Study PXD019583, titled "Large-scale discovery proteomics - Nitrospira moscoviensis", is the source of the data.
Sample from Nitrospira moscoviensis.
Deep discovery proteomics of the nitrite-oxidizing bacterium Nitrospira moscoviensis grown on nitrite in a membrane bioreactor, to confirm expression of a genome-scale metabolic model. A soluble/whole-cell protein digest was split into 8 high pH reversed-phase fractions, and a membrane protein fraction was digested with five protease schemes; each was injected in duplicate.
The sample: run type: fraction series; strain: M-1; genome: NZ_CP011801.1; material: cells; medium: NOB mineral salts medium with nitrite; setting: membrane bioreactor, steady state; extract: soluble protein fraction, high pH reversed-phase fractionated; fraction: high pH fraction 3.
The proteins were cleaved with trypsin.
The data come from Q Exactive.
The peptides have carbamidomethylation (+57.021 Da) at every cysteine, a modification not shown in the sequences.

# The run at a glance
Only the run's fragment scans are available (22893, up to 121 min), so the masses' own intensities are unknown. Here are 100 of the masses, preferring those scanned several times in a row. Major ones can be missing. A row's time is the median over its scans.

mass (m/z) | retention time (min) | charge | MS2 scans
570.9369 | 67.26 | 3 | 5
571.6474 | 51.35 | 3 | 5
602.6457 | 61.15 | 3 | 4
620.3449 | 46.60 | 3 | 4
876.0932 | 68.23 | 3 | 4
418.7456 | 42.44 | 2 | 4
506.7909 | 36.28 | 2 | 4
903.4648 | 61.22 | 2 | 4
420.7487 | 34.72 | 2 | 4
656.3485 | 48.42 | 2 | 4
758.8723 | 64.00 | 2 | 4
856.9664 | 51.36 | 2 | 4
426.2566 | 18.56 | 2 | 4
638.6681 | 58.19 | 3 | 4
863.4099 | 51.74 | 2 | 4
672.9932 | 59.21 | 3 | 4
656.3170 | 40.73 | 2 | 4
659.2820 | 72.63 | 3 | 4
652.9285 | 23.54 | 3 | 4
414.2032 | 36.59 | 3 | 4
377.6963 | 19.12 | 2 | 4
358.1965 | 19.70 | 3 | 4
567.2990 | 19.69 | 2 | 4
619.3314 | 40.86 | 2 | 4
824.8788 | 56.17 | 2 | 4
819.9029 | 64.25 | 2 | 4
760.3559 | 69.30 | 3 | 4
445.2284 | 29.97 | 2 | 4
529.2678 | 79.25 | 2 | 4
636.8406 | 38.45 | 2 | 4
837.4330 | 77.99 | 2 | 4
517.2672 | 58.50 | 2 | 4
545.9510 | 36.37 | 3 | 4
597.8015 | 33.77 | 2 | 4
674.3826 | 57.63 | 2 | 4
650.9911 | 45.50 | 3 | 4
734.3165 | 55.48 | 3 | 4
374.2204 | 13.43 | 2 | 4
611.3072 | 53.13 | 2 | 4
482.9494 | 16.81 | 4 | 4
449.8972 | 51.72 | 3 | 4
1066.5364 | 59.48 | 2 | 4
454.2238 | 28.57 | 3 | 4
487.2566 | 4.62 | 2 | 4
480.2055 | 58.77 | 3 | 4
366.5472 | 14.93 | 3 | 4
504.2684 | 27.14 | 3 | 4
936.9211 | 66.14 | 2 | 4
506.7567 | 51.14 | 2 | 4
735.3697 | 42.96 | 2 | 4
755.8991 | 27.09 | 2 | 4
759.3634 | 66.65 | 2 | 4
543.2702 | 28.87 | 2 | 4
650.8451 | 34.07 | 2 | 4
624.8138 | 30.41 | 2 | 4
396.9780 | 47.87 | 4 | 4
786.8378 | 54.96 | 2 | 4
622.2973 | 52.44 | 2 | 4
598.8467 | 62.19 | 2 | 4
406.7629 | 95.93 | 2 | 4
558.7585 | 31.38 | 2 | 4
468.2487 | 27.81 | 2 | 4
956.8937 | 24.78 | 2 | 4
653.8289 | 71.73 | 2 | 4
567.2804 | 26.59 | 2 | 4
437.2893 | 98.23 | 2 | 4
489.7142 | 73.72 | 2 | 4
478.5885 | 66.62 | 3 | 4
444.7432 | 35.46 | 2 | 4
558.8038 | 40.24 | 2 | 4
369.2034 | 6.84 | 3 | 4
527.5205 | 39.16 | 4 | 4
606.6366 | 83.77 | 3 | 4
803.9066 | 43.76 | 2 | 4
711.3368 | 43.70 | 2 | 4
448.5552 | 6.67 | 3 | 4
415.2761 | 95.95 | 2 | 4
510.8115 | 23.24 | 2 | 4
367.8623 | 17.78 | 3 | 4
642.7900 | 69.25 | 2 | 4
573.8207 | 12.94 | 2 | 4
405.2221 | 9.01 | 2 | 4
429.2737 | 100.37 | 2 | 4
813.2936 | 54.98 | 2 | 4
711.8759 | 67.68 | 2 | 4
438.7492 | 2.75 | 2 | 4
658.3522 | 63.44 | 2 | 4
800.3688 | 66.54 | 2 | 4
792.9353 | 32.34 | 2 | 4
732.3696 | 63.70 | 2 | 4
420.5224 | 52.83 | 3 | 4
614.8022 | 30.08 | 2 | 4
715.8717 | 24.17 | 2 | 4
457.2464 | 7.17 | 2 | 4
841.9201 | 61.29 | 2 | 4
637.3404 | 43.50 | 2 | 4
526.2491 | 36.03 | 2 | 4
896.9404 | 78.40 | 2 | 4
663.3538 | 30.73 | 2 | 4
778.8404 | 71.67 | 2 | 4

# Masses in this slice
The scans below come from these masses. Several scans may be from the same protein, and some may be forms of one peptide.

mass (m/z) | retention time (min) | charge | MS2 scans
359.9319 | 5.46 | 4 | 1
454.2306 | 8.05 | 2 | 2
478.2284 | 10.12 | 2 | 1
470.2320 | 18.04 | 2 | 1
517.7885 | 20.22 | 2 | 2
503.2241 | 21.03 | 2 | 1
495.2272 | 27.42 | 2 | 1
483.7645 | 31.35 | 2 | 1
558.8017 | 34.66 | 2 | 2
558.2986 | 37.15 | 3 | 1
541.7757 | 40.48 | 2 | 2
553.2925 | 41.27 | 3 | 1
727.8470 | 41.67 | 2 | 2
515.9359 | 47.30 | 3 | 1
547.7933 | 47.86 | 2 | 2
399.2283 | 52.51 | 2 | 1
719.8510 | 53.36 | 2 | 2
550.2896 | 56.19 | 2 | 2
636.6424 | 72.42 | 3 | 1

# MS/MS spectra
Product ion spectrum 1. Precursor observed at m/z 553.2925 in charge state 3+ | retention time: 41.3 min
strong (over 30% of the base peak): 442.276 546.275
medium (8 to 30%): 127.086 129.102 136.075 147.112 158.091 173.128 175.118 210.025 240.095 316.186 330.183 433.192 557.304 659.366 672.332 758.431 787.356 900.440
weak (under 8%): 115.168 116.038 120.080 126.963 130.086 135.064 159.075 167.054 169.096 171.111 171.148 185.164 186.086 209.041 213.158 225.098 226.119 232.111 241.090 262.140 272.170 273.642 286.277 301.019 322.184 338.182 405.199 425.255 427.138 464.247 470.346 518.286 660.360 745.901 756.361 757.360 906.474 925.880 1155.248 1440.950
Peak labels:
175.118 → y1 +R
442.276 → y4 +PAV
557.304 → y5 +D
672.332 → y6 +D
787.356 → y7 +D
900.440 → y8 +I
225.098 → b2 +SH
433.192 → b4 +AH
546.275 → b5 +I
273.642 → b5^2
659.366 → b6 +L
330.183 → b6^2
758.431 → b7 +V
158.091 → y1-17
425.255 → y4-17
405.199 → a4
169.096 → int. PA
171.111 → int. AV
185.164 → int. LV-28
213.158 → int. LV
322.184 → int. AHI
Proposed peptide: SHAHILVIDDDPAVR
Match confidence: 99%
Close rivals: n/a

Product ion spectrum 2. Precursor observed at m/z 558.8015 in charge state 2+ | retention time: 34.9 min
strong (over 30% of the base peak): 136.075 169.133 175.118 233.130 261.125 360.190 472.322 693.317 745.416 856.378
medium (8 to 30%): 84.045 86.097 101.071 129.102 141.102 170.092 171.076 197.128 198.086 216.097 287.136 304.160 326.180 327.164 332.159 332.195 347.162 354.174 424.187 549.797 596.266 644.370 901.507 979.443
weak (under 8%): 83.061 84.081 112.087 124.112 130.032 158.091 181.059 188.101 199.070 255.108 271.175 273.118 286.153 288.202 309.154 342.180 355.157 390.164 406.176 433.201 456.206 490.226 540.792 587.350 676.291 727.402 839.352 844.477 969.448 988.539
Peak labels:
175.118 → y1 +R
288.202 → y2 +L
472.322 → y4 +AL
587.350 → y5 +D
644.370 → y6 +G
745.416 → y7 +T
844.477 → y8 +V
901.507 → y9 +G
988.539 → y10 +S
216.097 → b2 +QS
273.118 → b3 +G
158.091 → y1-17
271.175 → y2-17
727.402 → y7-18
198.086 → b2-18
199.070 → b2-17
255.108 → b3-18
354.174 → b4-18
355.157 → b4-17
456.206 → b5-17
101.071 → a1
188.101 → a2
549.797 → parent-18^2
84.045 → immonium Q-17
86.097 → immonium L/I
112.087 → immonium R-17
Proposed peptide: QSGVTGDALLR
Match confidence: 99%
Close rivals: n/a
Likely co-fragmented peptide: M[Oxidation]LYPYEER, 2+, precursor 558.75. Ions: b2 261.125, y2 304.160, b3 424.187, y3 433.201, y4 596.266, y5 693.317, y6 856.378

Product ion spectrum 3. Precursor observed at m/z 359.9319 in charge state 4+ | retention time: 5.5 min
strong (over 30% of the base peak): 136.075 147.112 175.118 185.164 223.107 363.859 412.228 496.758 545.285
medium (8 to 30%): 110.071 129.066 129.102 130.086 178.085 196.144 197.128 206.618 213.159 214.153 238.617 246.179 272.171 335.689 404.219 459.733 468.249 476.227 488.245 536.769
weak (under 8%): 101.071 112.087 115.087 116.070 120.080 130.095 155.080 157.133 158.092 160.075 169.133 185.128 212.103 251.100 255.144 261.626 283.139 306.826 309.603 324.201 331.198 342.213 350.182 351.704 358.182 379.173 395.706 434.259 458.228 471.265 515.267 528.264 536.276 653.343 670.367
Peak labels:
175.118 → y1 +R
272.171 → y2 +P
670.367 → y6
335.689 → y6^2
404.219 → y7^2 +H
468.249 → y8^2 +Q
496.758 → y9^2 +G
545.285 → y10^2 +P
363.859 → y10^3
251.100 → b2 +SY
158.092 → y1-17
255.144 → y2-17
653.343 → y6-17
395.706 → y7-17^2
459.733 → y8-17^2
488.245 → y9-17^2
536.769 → y10-17^2
223.107 → a2
155.080 → int. PG
283.139 → int. PGQ
101.071 → immonium Q
110.071 → immonium H
112.087 → immonium R-17
136.075 → immonium Y
Proposed peptide: SYPPGQHGQGRPR
Match confidence: 99%
Close rivals: n/a

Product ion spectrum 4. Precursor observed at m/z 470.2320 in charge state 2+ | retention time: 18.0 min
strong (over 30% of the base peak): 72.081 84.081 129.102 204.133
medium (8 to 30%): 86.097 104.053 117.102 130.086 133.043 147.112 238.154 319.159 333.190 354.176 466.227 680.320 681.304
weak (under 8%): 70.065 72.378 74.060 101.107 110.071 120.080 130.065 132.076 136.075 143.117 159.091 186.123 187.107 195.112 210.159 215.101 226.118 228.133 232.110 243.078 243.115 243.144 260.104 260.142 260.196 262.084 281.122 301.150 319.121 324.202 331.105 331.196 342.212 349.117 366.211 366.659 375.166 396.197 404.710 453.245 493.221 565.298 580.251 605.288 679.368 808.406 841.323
Peak labels:
147.112 → y1 +K
204.133 → y2 +G
319.159 → y3 +D
466.227 → y4 +F
565.298 → y5 +V
680.320 → y6 +D
808.406 → y7 +K
404.710 → y7^2
260.142 → b2 +MK
375.166 → b3 +D
129.102 → y1-18
130.086 → y1-17
186.123 → y2-18
187.107 → y2-17
301.150 → y3-18
396.197 → y7-17^2
243.115 → b2-17
72.081 → immonium V
84.081 → immonium K-17
101.107 → immonium K
104.053 → immonium M
120.080 → immonium F
Proposed peptide: MKDVFDGK
Match confidence: 99%
Close rivals: n/a

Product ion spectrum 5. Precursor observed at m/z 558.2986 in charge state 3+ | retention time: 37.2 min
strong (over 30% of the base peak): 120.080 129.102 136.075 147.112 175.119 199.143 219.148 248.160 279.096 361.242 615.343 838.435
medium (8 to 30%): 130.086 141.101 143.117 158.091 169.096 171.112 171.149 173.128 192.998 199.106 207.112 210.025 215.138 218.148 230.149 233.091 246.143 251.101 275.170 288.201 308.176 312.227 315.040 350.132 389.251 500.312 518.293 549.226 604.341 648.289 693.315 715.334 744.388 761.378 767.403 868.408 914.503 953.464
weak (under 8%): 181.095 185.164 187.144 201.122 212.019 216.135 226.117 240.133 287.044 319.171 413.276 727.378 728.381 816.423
Peak labels:
175.119 → y1 +R
288.201 → y2 +L
389.251 → y3 +T
518.293 → y4 +E
615.343 → y5 +P
308.176 → y5^2
744.388 → y6 +E
914.503 → y8 +GL
216.135 → b2 +SK
816.423 → b8
158.091 → y1-17
199.106 → b2-17
Proposed peptide: SKQTNVTGLEPETLR
Match confidence: 99%
Close rivals: n/a

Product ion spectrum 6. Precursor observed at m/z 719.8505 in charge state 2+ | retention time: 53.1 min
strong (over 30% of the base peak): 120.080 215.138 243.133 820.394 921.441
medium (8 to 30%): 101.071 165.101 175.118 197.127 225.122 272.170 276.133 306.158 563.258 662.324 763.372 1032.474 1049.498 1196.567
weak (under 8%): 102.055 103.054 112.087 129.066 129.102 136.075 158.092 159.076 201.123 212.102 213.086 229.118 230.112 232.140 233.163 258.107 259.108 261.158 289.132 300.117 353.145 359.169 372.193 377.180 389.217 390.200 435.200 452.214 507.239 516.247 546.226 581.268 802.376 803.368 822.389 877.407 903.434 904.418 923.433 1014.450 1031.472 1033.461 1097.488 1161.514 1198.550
Peak labels:
175.118 → y1 +R
306.158 → y2 +M
435.200 → y3 +E
563.258 → y4 +Q
662.324 → y5 +V
763.372 → y6 +T
820.394 → y7 +G
921.441 → y8 +T
1049.498 → y9 +Q
1196.567 → y10 +F
243.133 → b2 +EL
390.200 → b3 +F
158.092 → y1-17
289.132 → y2-17
546.226 → y4-17
802.376 → y7-18
803.368 → y7-17
903.434 → y8-18
904.418 → y8-17
452.214 → y8-18^2
1032.474 → y9-17
516.247 → y9-18^2
225.122 → b2-18
372.193 → b3-18
102.055 → a1
215.138 → a2
159.076 → int. TG
201.123 → int. TV
212.102 → int. QT-18
230.112 → int. QT
233.163 → int. LF-28
258.107 → int. QE
261.158 → int. LF
276.133 → int. FQ
359.169 → int. FQT-18
377.180 → int. FQT
389.217 → int. LFQ
101.071 → immonium Q
112.087 → immonium R-17
120.080 → immonium F
Proposed peptide: ELFQTGTVQEMR
Match confidence: 99%
Close rivals: n/a

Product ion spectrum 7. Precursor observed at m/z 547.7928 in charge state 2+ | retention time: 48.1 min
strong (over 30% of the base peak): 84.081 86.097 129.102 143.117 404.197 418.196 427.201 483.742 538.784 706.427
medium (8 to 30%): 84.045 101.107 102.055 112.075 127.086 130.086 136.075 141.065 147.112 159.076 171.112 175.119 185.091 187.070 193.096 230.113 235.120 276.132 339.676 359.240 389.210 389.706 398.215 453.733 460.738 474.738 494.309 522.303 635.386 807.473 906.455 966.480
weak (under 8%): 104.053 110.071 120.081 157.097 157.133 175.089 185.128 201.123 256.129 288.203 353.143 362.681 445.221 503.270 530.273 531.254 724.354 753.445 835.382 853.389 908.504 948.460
Peak labels:
175.119 → y1 +R
288.203 → y2 +L
359.240 → y3 +A
522.303 → y4 +Y
635.386 → y5 +L
706.427 → y6 +A
807.473 → y7 +T
187.070 → b2 +AD
503.270 → y9-18^2
159.076 → a2
538.784 → parent-18^2
86.097 → immonium L/I
136.075 → immonium Y
Proposed peptide: ADTTALYALR
Match confidence: 99%
Close rivals: n/a

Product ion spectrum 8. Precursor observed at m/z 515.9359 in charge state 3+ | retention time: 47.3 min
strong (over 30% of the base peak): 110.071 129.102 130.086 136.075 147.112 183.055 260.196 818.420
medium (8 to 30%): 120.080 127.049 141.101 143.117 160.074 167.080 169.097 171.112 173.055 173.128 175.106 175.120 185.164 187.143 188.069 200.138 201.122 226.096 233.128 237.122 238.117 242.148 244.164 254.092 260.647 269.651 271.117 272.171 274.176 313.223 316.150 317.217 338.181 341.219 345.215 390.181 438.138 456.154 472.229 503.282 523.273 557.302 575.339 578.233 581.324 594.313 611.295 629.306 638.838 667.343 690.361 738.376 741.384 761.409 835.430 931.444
Peak labels:
147.112 → y1 +K
260.196 → y2 +L
317.217 → y3 +G
503.282 → y5 +AD
818.420 → y8 +SDL
200.138 → b2 +KA
629.306 → b6
129.102 → y1-18
130.086 → y1-17
611.295 → b6-18
316.150 → int. SDL
Proposed peptide: KAPACTVSDLADGLK
Match confidence: 99%
Close rivals: n/a

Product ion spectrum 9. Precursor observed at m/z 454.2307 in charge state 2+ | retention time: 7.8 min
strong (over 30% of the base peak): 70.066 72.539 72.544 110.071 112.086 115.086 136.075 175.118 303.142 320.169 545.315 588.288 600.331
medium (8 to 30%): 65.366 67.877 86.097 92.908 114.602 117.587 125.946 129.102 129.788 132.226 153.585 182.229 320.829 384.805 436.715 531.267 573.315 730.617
Peak labels:
175.118 → y1 +R
531.267 → y4 +PVC
588.288 → y5 +G
320.169 → b2 +YR
573.315 → b5 +GPV
303.142 → b2-17
545.315 → a5
70.066 → immonium P
112.086 → immonium R-17
136.075 → immonium Y
Proposed peptide: YRGPVCR
Match confidence: 98%
Close rivals: n/a

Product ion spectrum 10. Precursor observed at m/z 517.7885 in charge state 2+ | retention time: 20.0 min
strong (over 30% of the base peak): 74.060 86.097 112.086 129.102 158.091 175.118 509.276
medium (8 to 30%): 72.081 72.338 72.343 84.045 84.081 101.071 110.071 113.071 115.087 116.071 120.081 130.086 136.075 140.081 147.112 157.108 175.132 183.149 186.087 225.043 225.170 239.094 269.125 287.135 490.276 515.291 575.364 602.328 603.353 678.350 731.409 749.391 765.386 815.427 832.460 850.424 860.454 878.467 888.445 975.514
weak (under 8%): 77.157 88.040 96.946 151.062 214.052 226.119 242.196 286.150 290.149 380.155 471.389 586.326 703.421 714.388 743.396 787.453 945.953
Peak labels:
175.118 → y1 +R
602.328 → y5
765.386 → y6 +Y
878.467 → y7 +I
490.276 → b4
603.353 → b5 +L
731.409 → b6 +Q
860.454 → b7 +E
157.108 → y1-18
158.091 → y1-17
286.150 → y2-18
287.135 → y2-17
586.326 → b5-17
714.388 → b6-17
242.196 → a2
575.364 → a5
703.421 → a6
832.460 → a7
509.276 → parent-17^2
84.045 → immonium E-18
86.097 → immonium L/I
101.071 → immonium Q
112.086 → immonium R-17
136.075 → immonium Y
Proposed peptide: RIYGLQER
Match confidence: 99%
Close rivals: n/a

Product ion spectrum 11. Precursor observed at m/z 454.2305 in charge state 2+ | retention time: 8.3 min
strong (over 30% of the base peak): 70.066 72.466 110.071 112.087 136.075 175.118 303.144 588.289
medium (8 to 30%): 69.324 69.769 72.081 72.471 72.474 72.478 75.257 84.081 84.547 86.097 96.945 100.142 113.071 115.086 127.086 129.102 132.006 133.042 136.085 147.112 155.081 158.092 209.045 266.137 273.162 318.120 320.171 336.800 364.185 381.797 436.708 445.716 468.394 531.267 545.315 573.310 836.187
The same precursor as scan 9 and at about the same time. Shared peaks include scan 9's b2, b5, y1, y4 and y5.
Peak labels:
175.118 → y1 +R
531.267 → y4 +PVC
266.137 → y4^2
588.289 → y5 +G
320.171 → b2 +YR
573.310 → b5 +GPV
158.092 → y1-17
318.120 → y2-17
364.185 → y6-17^2
303.144 → b2-17
545.315 → a5
445.716 → parent-17^2
127.086 → int. GP-28
155.081 → int. GP
70.066 → immonium P
72.081 → immonium V
112.087 → immonium R-17
133.042 → immonium C(cam)
136.075 → immonium Y
Proposed peptide: YRGPVCR
Match confidence: 95%
Close rivals: n/a

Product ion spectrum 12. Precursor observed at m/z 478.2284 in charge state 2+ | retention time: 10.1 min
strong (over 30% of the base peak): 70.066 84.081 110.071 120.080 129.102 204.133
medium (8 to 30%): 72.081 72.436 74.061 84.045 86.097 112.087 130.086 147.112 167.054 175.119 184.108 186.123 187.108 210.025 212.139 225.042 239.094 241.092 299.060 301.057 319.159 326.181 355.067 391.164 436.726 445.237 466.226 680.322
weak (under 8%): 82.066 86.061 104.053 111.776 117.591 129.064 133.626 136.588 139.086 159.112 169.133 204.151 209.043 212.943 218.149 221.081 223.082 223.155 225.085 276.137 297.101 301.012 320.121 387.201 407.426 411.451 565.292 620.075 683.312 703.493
Against scan 4, this peptide measures about 15.99 Da heavier. Shared peaks include that scan's y1, y2, y3, y4, y5 and y6. Moved by the same mass: scan 4's b2 to 276.137, b3 to 391.164.
Peak labels:
147.112 → y1 +K
204.133 → y2 +G
319.159 → y3 +D
466.226 → y4 +F
565.292 → y5 +V
680.322 → y6 +D
276.137 → b2 +M[Oxidation]K
391.164 → b3 +D
129.102 → y1-18
130.086 → y1-17
186.123 → y2-18
187.108 → y2-17
212.139 → b2-64
320.121 → int. FDG
72.081 → immonium V
84.081 → immonium K-17
104.053 → immonium M
120.080 → immonium F
Proposed peptide: M[Oxidation]KDVFDGK
Match confidence: 99%
Close rivals: n/a

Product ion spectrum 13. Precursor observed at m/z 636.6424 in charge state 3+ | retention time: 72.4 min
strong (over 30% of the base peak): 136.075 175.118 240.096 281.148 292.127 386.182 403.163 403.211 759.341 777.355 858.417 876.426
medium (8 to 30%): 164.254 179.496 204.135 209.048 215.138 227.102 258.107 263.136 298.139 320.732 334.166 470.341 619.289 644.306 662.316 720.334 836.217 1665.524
Peak labels:
175.118 → y1 +R
403.211 → y3 +PM
619.289 → y5 +SE
720.334 → y6 +T
777.355 → y7 +G
876.426 → y8 +V
258.107 → b2 +EQ
662.316 → b5 +YQL
386.182 → y3-17
759.341 → y7-18
858.417 → y8-18
240.096 → b2-18
403.163 → b3-18
644.306 → b5-18
227.102 → int. EP
292.127 → int. QY
136.075 → immonium Y
Proposed peptide: EQYQLEQLVGTSEPMR
Match confidence: 99%
Close rivals: n/a

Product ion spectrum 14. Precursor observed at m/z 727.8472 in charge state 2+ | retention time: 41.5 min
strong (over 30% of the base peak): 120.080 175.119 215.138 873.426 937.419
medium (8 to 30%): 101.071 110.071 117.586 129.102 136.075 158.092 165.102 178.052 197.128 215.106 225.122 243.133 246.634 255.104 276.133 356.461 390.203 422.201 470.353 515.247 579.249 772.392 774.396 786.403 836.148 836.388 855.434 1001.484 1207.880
Against scan 6, this peptide measures about 15.99 Da heavier. Shared peaks include that scan's b2, b3 and y1. Moved by the same mass: that scan's y4 to 579.249, y7 to 836.388.
Peak labels:
175.119 → y1 +R
579.249 → y4 +QEM[Oxidation]
836.388 → y7 +GTV
243.133 → b2 +EL
390.203 → b3 +F
158.092 → y1-17
772.392 → y7-64
225.122 → b2-18
215.138 → a2
276.133 → int. FQ
101.071 → immonium Q
120.080 → immonium F
Proposed peptide: ELFQTGTVQEM[Oxidation]R
Match confidence: 90%
Close rivals: n/a

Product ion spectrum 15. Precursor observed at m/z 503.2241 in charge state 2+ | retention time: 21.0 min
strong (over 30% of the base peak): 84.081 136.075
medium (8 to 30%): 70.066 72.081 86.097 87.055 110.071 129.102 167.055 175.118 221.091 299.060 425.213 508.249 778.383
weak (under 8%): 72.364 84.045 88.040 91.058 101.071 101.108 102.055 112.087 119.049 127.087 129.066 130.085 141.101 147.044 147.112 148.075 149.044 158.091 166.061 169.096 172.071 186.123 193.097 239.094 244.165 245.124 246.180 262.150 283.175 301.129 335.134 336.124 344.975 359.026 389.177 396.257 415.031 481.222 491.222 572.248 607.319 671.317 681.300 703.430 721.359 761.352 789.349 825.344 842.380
Peak labels:
175.118 → y1 +R
262.150 → y2 +S
425.213 → y3 +Y
572.248 → y4 +M[Oxidation]
671.317 → y5 +V
842.380 → y7 +GN
221.091 → b2 +YG
335.134 → b3 +N
158.091 → y1-17
245.124 → y2-17
508.249 → y4-64
607.319 → y5-64
721.359 → y6-64
778.383 → y7-64
193.097 → a2
72.081 → immonium V
87.055 → immonium N
112.087 → immonium R-17
136.075 → immonium Y
Proposed peptide: YGNVM[Oxidation]YSR
Match confidence: 99%
Close rivals: n/a

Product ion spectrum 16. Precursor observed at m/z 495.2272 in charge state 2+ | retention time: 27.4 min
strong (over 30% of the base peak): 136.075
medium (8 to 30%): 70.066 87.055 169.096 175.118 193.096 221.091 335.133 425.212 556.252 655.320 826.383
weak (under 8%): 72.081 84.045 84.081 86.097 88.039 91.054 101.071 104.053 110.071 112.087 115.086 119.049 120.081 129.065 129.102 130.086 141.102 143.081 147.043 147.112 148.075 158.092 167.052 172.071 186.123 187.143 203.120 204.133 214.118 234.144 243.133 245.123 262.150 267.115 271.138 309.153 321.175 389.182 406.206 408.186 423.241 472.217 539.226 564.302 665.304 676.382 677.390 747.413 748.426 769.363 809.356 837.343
Compared with scan 15, this peptide measures about 15.99 Da lighter. Recurring here: scan 15's b2, b3, y1, y2 and y3. Shifted by that mass: that scan's y4 to 556.252, y5 to 655.320, y7 to 826.383.
Peak labels:
175.118 → y1 +R
262.150 → y2 +S
425.212 → y3 +Y
556.252 → y4 +M
655.320 → y5 +V
769.363 → y6 +N
826.383 → y7 +G
221.091 → b2 +YG
335.133 → b3 +N
158.092 → y1-17
245.123 → y2-17
408.186 → y3-17
539.226 → y4-17
809.356 → y7-17
193.096 → a2
172.071 → int. GN
186.123 → int. NV-28
214.118 → int. NV
271.138 → int. GNV
72.081 → immonium V
87.055 → immonium N
104.053 → immonium M
112.087 → immonium R-17
136.075 → immonium Y
Proposed peptide: YGNVMYSR
Match confidence: 99%
Close rivals: n/a

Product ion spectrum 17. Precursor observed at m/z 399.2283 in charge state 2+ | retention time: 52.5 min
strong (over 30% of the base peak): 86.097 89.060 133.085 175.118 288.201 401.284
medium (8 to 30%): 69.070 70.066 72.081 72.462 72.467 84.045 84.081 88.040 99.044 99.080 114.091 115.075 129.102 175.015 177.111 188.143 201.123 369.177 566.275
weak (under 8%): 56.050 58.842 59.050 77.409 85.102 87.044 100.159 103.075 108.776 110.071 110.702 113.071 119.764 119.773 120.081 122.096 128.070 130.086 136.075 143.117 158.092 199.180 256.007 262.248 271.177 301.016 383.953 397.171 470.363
Peak labels:
175.118 → y1 +R
288.201 → y2 +I
401.284 → y3 +L
397.171 → b4
158.092 → y1-17
271.177 → y2-17
84.045 → a1
369.177 → a4
86.097 → immonium L/I
88.040 → immonium D
Proposed peptide: [Gln->pyro-Glu]-QGDILIR
Match confidence: 90%
Close rivals: n/a

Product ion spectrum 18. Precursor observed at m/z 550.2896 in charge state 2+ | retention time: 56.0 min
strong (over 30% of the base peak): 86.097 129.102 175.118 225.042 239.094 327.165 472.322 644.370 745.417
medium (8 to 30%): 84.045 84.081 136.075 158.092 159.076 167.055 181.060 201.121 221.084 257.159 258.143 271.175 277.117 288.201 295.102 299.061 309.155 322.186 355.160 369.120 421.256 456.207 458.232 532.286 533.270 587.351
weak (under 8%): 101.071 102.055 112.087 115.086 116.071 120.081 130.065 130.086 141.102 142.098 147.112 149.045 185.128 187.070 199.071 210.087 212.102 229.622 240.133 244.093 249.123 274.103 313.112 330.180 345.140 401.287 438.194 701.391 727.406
Against scan 2, the neutral mass is about 17.02 Da lighter. Shared peaks include that scan's y1, y2, y4, y5, y6 and y7. Shifted by that mass: scan 2's b2 to 199.071.
Peak labels:
175.118 → y1 +R
288.201 → y2 +L
401.287 → y3 +L
472.322 → y4 +A
587.351 → y5 +D
644.370 → y6 +G
745.417 → y7 +T
199.071 → b2 +[Gln->pyro-Glu]-QS
355.160 → b4 +GV
456.207 → b5 +T
158.092 → y1-17
271.175 → y2-17
727.406 → y7-18
181.060 → b2-18
438.194 → b5-18
84.045 → a1
327.165 → a4
159.076 → int. TG
185.128 → int. AL
187.070 → int. DA
201.121 → int. VT
240.133 → int. GVT-18
244.093 → int. GDA
258.143 → int. GVT
274.103 → int. TGD
345.140 → int. TGDA
86.097 → immonium L/I
101.071 → immonium Q
112.087 → immonium R-17
Proposed peptide: [Gln->pyro-Glu]-QSGVTGDALLR
Match confidence: 99%
Close rivals: n/a

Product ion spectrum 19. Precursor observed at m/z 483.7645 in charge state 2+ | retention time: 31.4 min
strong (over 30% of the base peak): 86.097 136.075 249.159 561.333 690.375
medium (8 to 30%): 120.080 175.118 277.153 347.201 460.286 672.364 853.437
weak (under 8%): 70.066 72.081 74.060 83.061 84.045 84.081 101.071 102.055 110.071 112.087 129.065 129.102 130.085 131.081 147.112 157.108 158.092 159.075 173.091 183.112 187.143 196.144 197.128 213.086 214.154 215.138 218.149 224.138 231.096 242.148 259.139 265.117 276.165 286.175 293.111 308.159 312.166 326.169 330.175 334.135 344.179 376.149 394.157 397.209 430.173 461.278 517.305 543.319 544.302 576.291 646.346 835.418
Peak labels:
175.118 → y1 +R
276.165 → y2 +T
347.201 → y3 +A
460.286 → y4 +L
561.333 → y5 +T
690.375 → y6 +E
853.437 → y7 +Y
277.153 → b2 +LY
157.108 → y1-18
158.092 → y1-17
330.175 → y3-17
543.319 → y5-18
544.302 → y5-17
672.364 → y6-18
249.159 → a2
173.091 → int. AT
187.143 → int. TL-28
197.128 → int. TL-18
213.086 → int. ET-18
215.138 → int. TL
231.096 → int. ET
265.117 → int. YE-28
286.175 → int. TLA
293.111 → int. YE
326.169 → int. ETL-18
344.179 → int. ETL
376.149 → int. YET-18
394.157 → int. YET
74.060 → immonium T
84.045 → immonium E-18
86.097 → immonium L/I
102.055 → immonium E
112.087 → immonium R-17
136.075 → immonium Y
Proposed peptide: LYETLATR
Match confidence: 99%
Close rivals: n/a

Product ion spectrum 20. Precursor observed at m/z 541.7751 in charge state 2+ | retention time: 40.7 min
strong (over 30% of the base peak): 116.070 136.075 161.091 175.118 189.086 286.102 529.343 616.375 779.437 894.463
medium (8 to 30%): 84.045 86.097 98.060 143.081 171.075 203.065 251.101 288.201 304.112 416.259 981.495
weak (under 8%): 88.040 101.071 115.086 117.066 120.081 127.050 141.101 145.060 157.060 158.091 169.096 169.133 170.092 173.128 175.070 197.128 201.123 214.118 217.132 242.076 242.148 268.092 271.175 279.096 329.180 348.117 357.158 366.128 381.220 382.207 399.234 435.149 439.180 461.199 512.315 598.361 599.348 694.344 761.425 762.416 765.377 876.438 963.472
Peak labels:
175.118 → y1 +R
288.201 → y2 +L
416.259 → y3 +Q
529.343 → y4 +L
616.375 → y5 +S
779.437 → y6 +Y
894.463 → y7 +D
981.495 → y8 +S
189.086 → b2 +TS
304.112 → b3 +D
158.091 → y1-17
271.175 → y2-17
399.234 → y3-17
512.315 → y4-17
598.361 → y5-18
599.348 → y5-17
761.425 → y6-18
762.416 → y6-17
381.220 → y6-18^2
171.075 → b2-18
286.102 → b3-18
161.091 → a2
173.128 → int. SL-28
175.070 → int. SD-28
201.123 → int. SL
203.065 → int. SD
242.148 → int. LQ
251.101 → int. YS
279.096 → int. DY
329.180 → int. SLQ
348.117 → int. SDY-18
366.128 → int. SDY
84.045 → immonium Q-17
86.097 → immonium L/I
88.040 → immonium D
101.071 → immonium Q
136.075 → immonium Y
Proposed peptide: TSDYSLQLR
Match confidence: 99%
Close rivals: n/a

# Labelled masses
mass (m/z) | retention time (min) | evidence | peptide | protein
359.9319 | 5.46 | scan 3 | SYPPGQHGQGRPR | rpsD
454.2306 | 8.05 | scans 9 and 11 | YRGPVCR | rpsD
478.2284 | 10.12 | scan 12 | M[Oxidation]KDVFDGK | capD
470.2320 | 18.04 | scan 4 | MKDVFDGK | capD
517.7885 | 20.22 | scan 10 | RIYGLQER | rpsD
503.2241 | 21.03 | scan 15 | YGNVM[Oxidation]YSR | capD
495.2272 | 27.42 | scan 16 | YGNVMYSR | capD
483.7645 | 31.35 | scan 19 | LYETLATR | capD
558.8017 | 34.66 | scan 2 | QSGVTGDALLR | rpsD
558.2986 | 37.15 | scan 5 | SKQTNVTGLEPETLR | atoC
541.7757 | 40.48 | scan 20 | TSDYSLQLR | rpsD
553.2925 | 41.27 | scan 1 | SHAHILVIDDDPAVR | atoC
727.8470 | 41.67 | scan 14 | ELFQTGTVQEM[Oxidation]R | Uncharacterized protein (A0A0K2GEC7)
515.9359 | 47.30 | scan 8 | KAPACTVSDLADGLK | capD
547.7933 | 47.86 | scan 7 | ADTTALYALR | Uncharacterized protein (A0A0K2GEC7)
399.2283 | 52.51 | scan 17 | [Gln->pyro-Glu]-QGDILIR | capD
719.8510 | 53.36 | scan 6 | ELFQTGTVQEMR | Uncharacterized protein (A0A0K2GEC7)
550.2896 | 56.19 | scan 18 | [Gln->pyro-Glu]-QSGVTGDALLR | rpsD
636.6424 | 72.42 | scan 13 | EQYQLEQLVGTSEPMR | atoC

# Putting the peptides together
- Scans 1, 5 and 13: 3 peptides of Acetoacetate metabolism regulatory protein AtoC (atoC, A0A0K2GCK2). These scans cover residues 2-16, 137-152 and 336-350 of its 470 residues.
- Scans 2, 3, 9, 10, 11, 18 and 20: 5 peptides of Small ribosomal subunit protein uS4 (rpsD, A0A0K2G9P3). These scans cover residues 4-10, 37-58, 65-72 and 84-94 of its 208 residues.
- Scans 4, 8, 12, 15, 16, 17 and 19: 5 peptides of UDP-glucose 4-epimerase (capD, A0A0K2GG11). These scans cover residues 1-8, 167-174, 221-242 and 262-269 of its 341 residues.
- Scans 6, 7 and 14: 2 peptides of Uncharacterized protein (NITMOv2_2529, A0A0K2GEC7). These scans cover residues 2-11 and 44-55 of its 72 residues.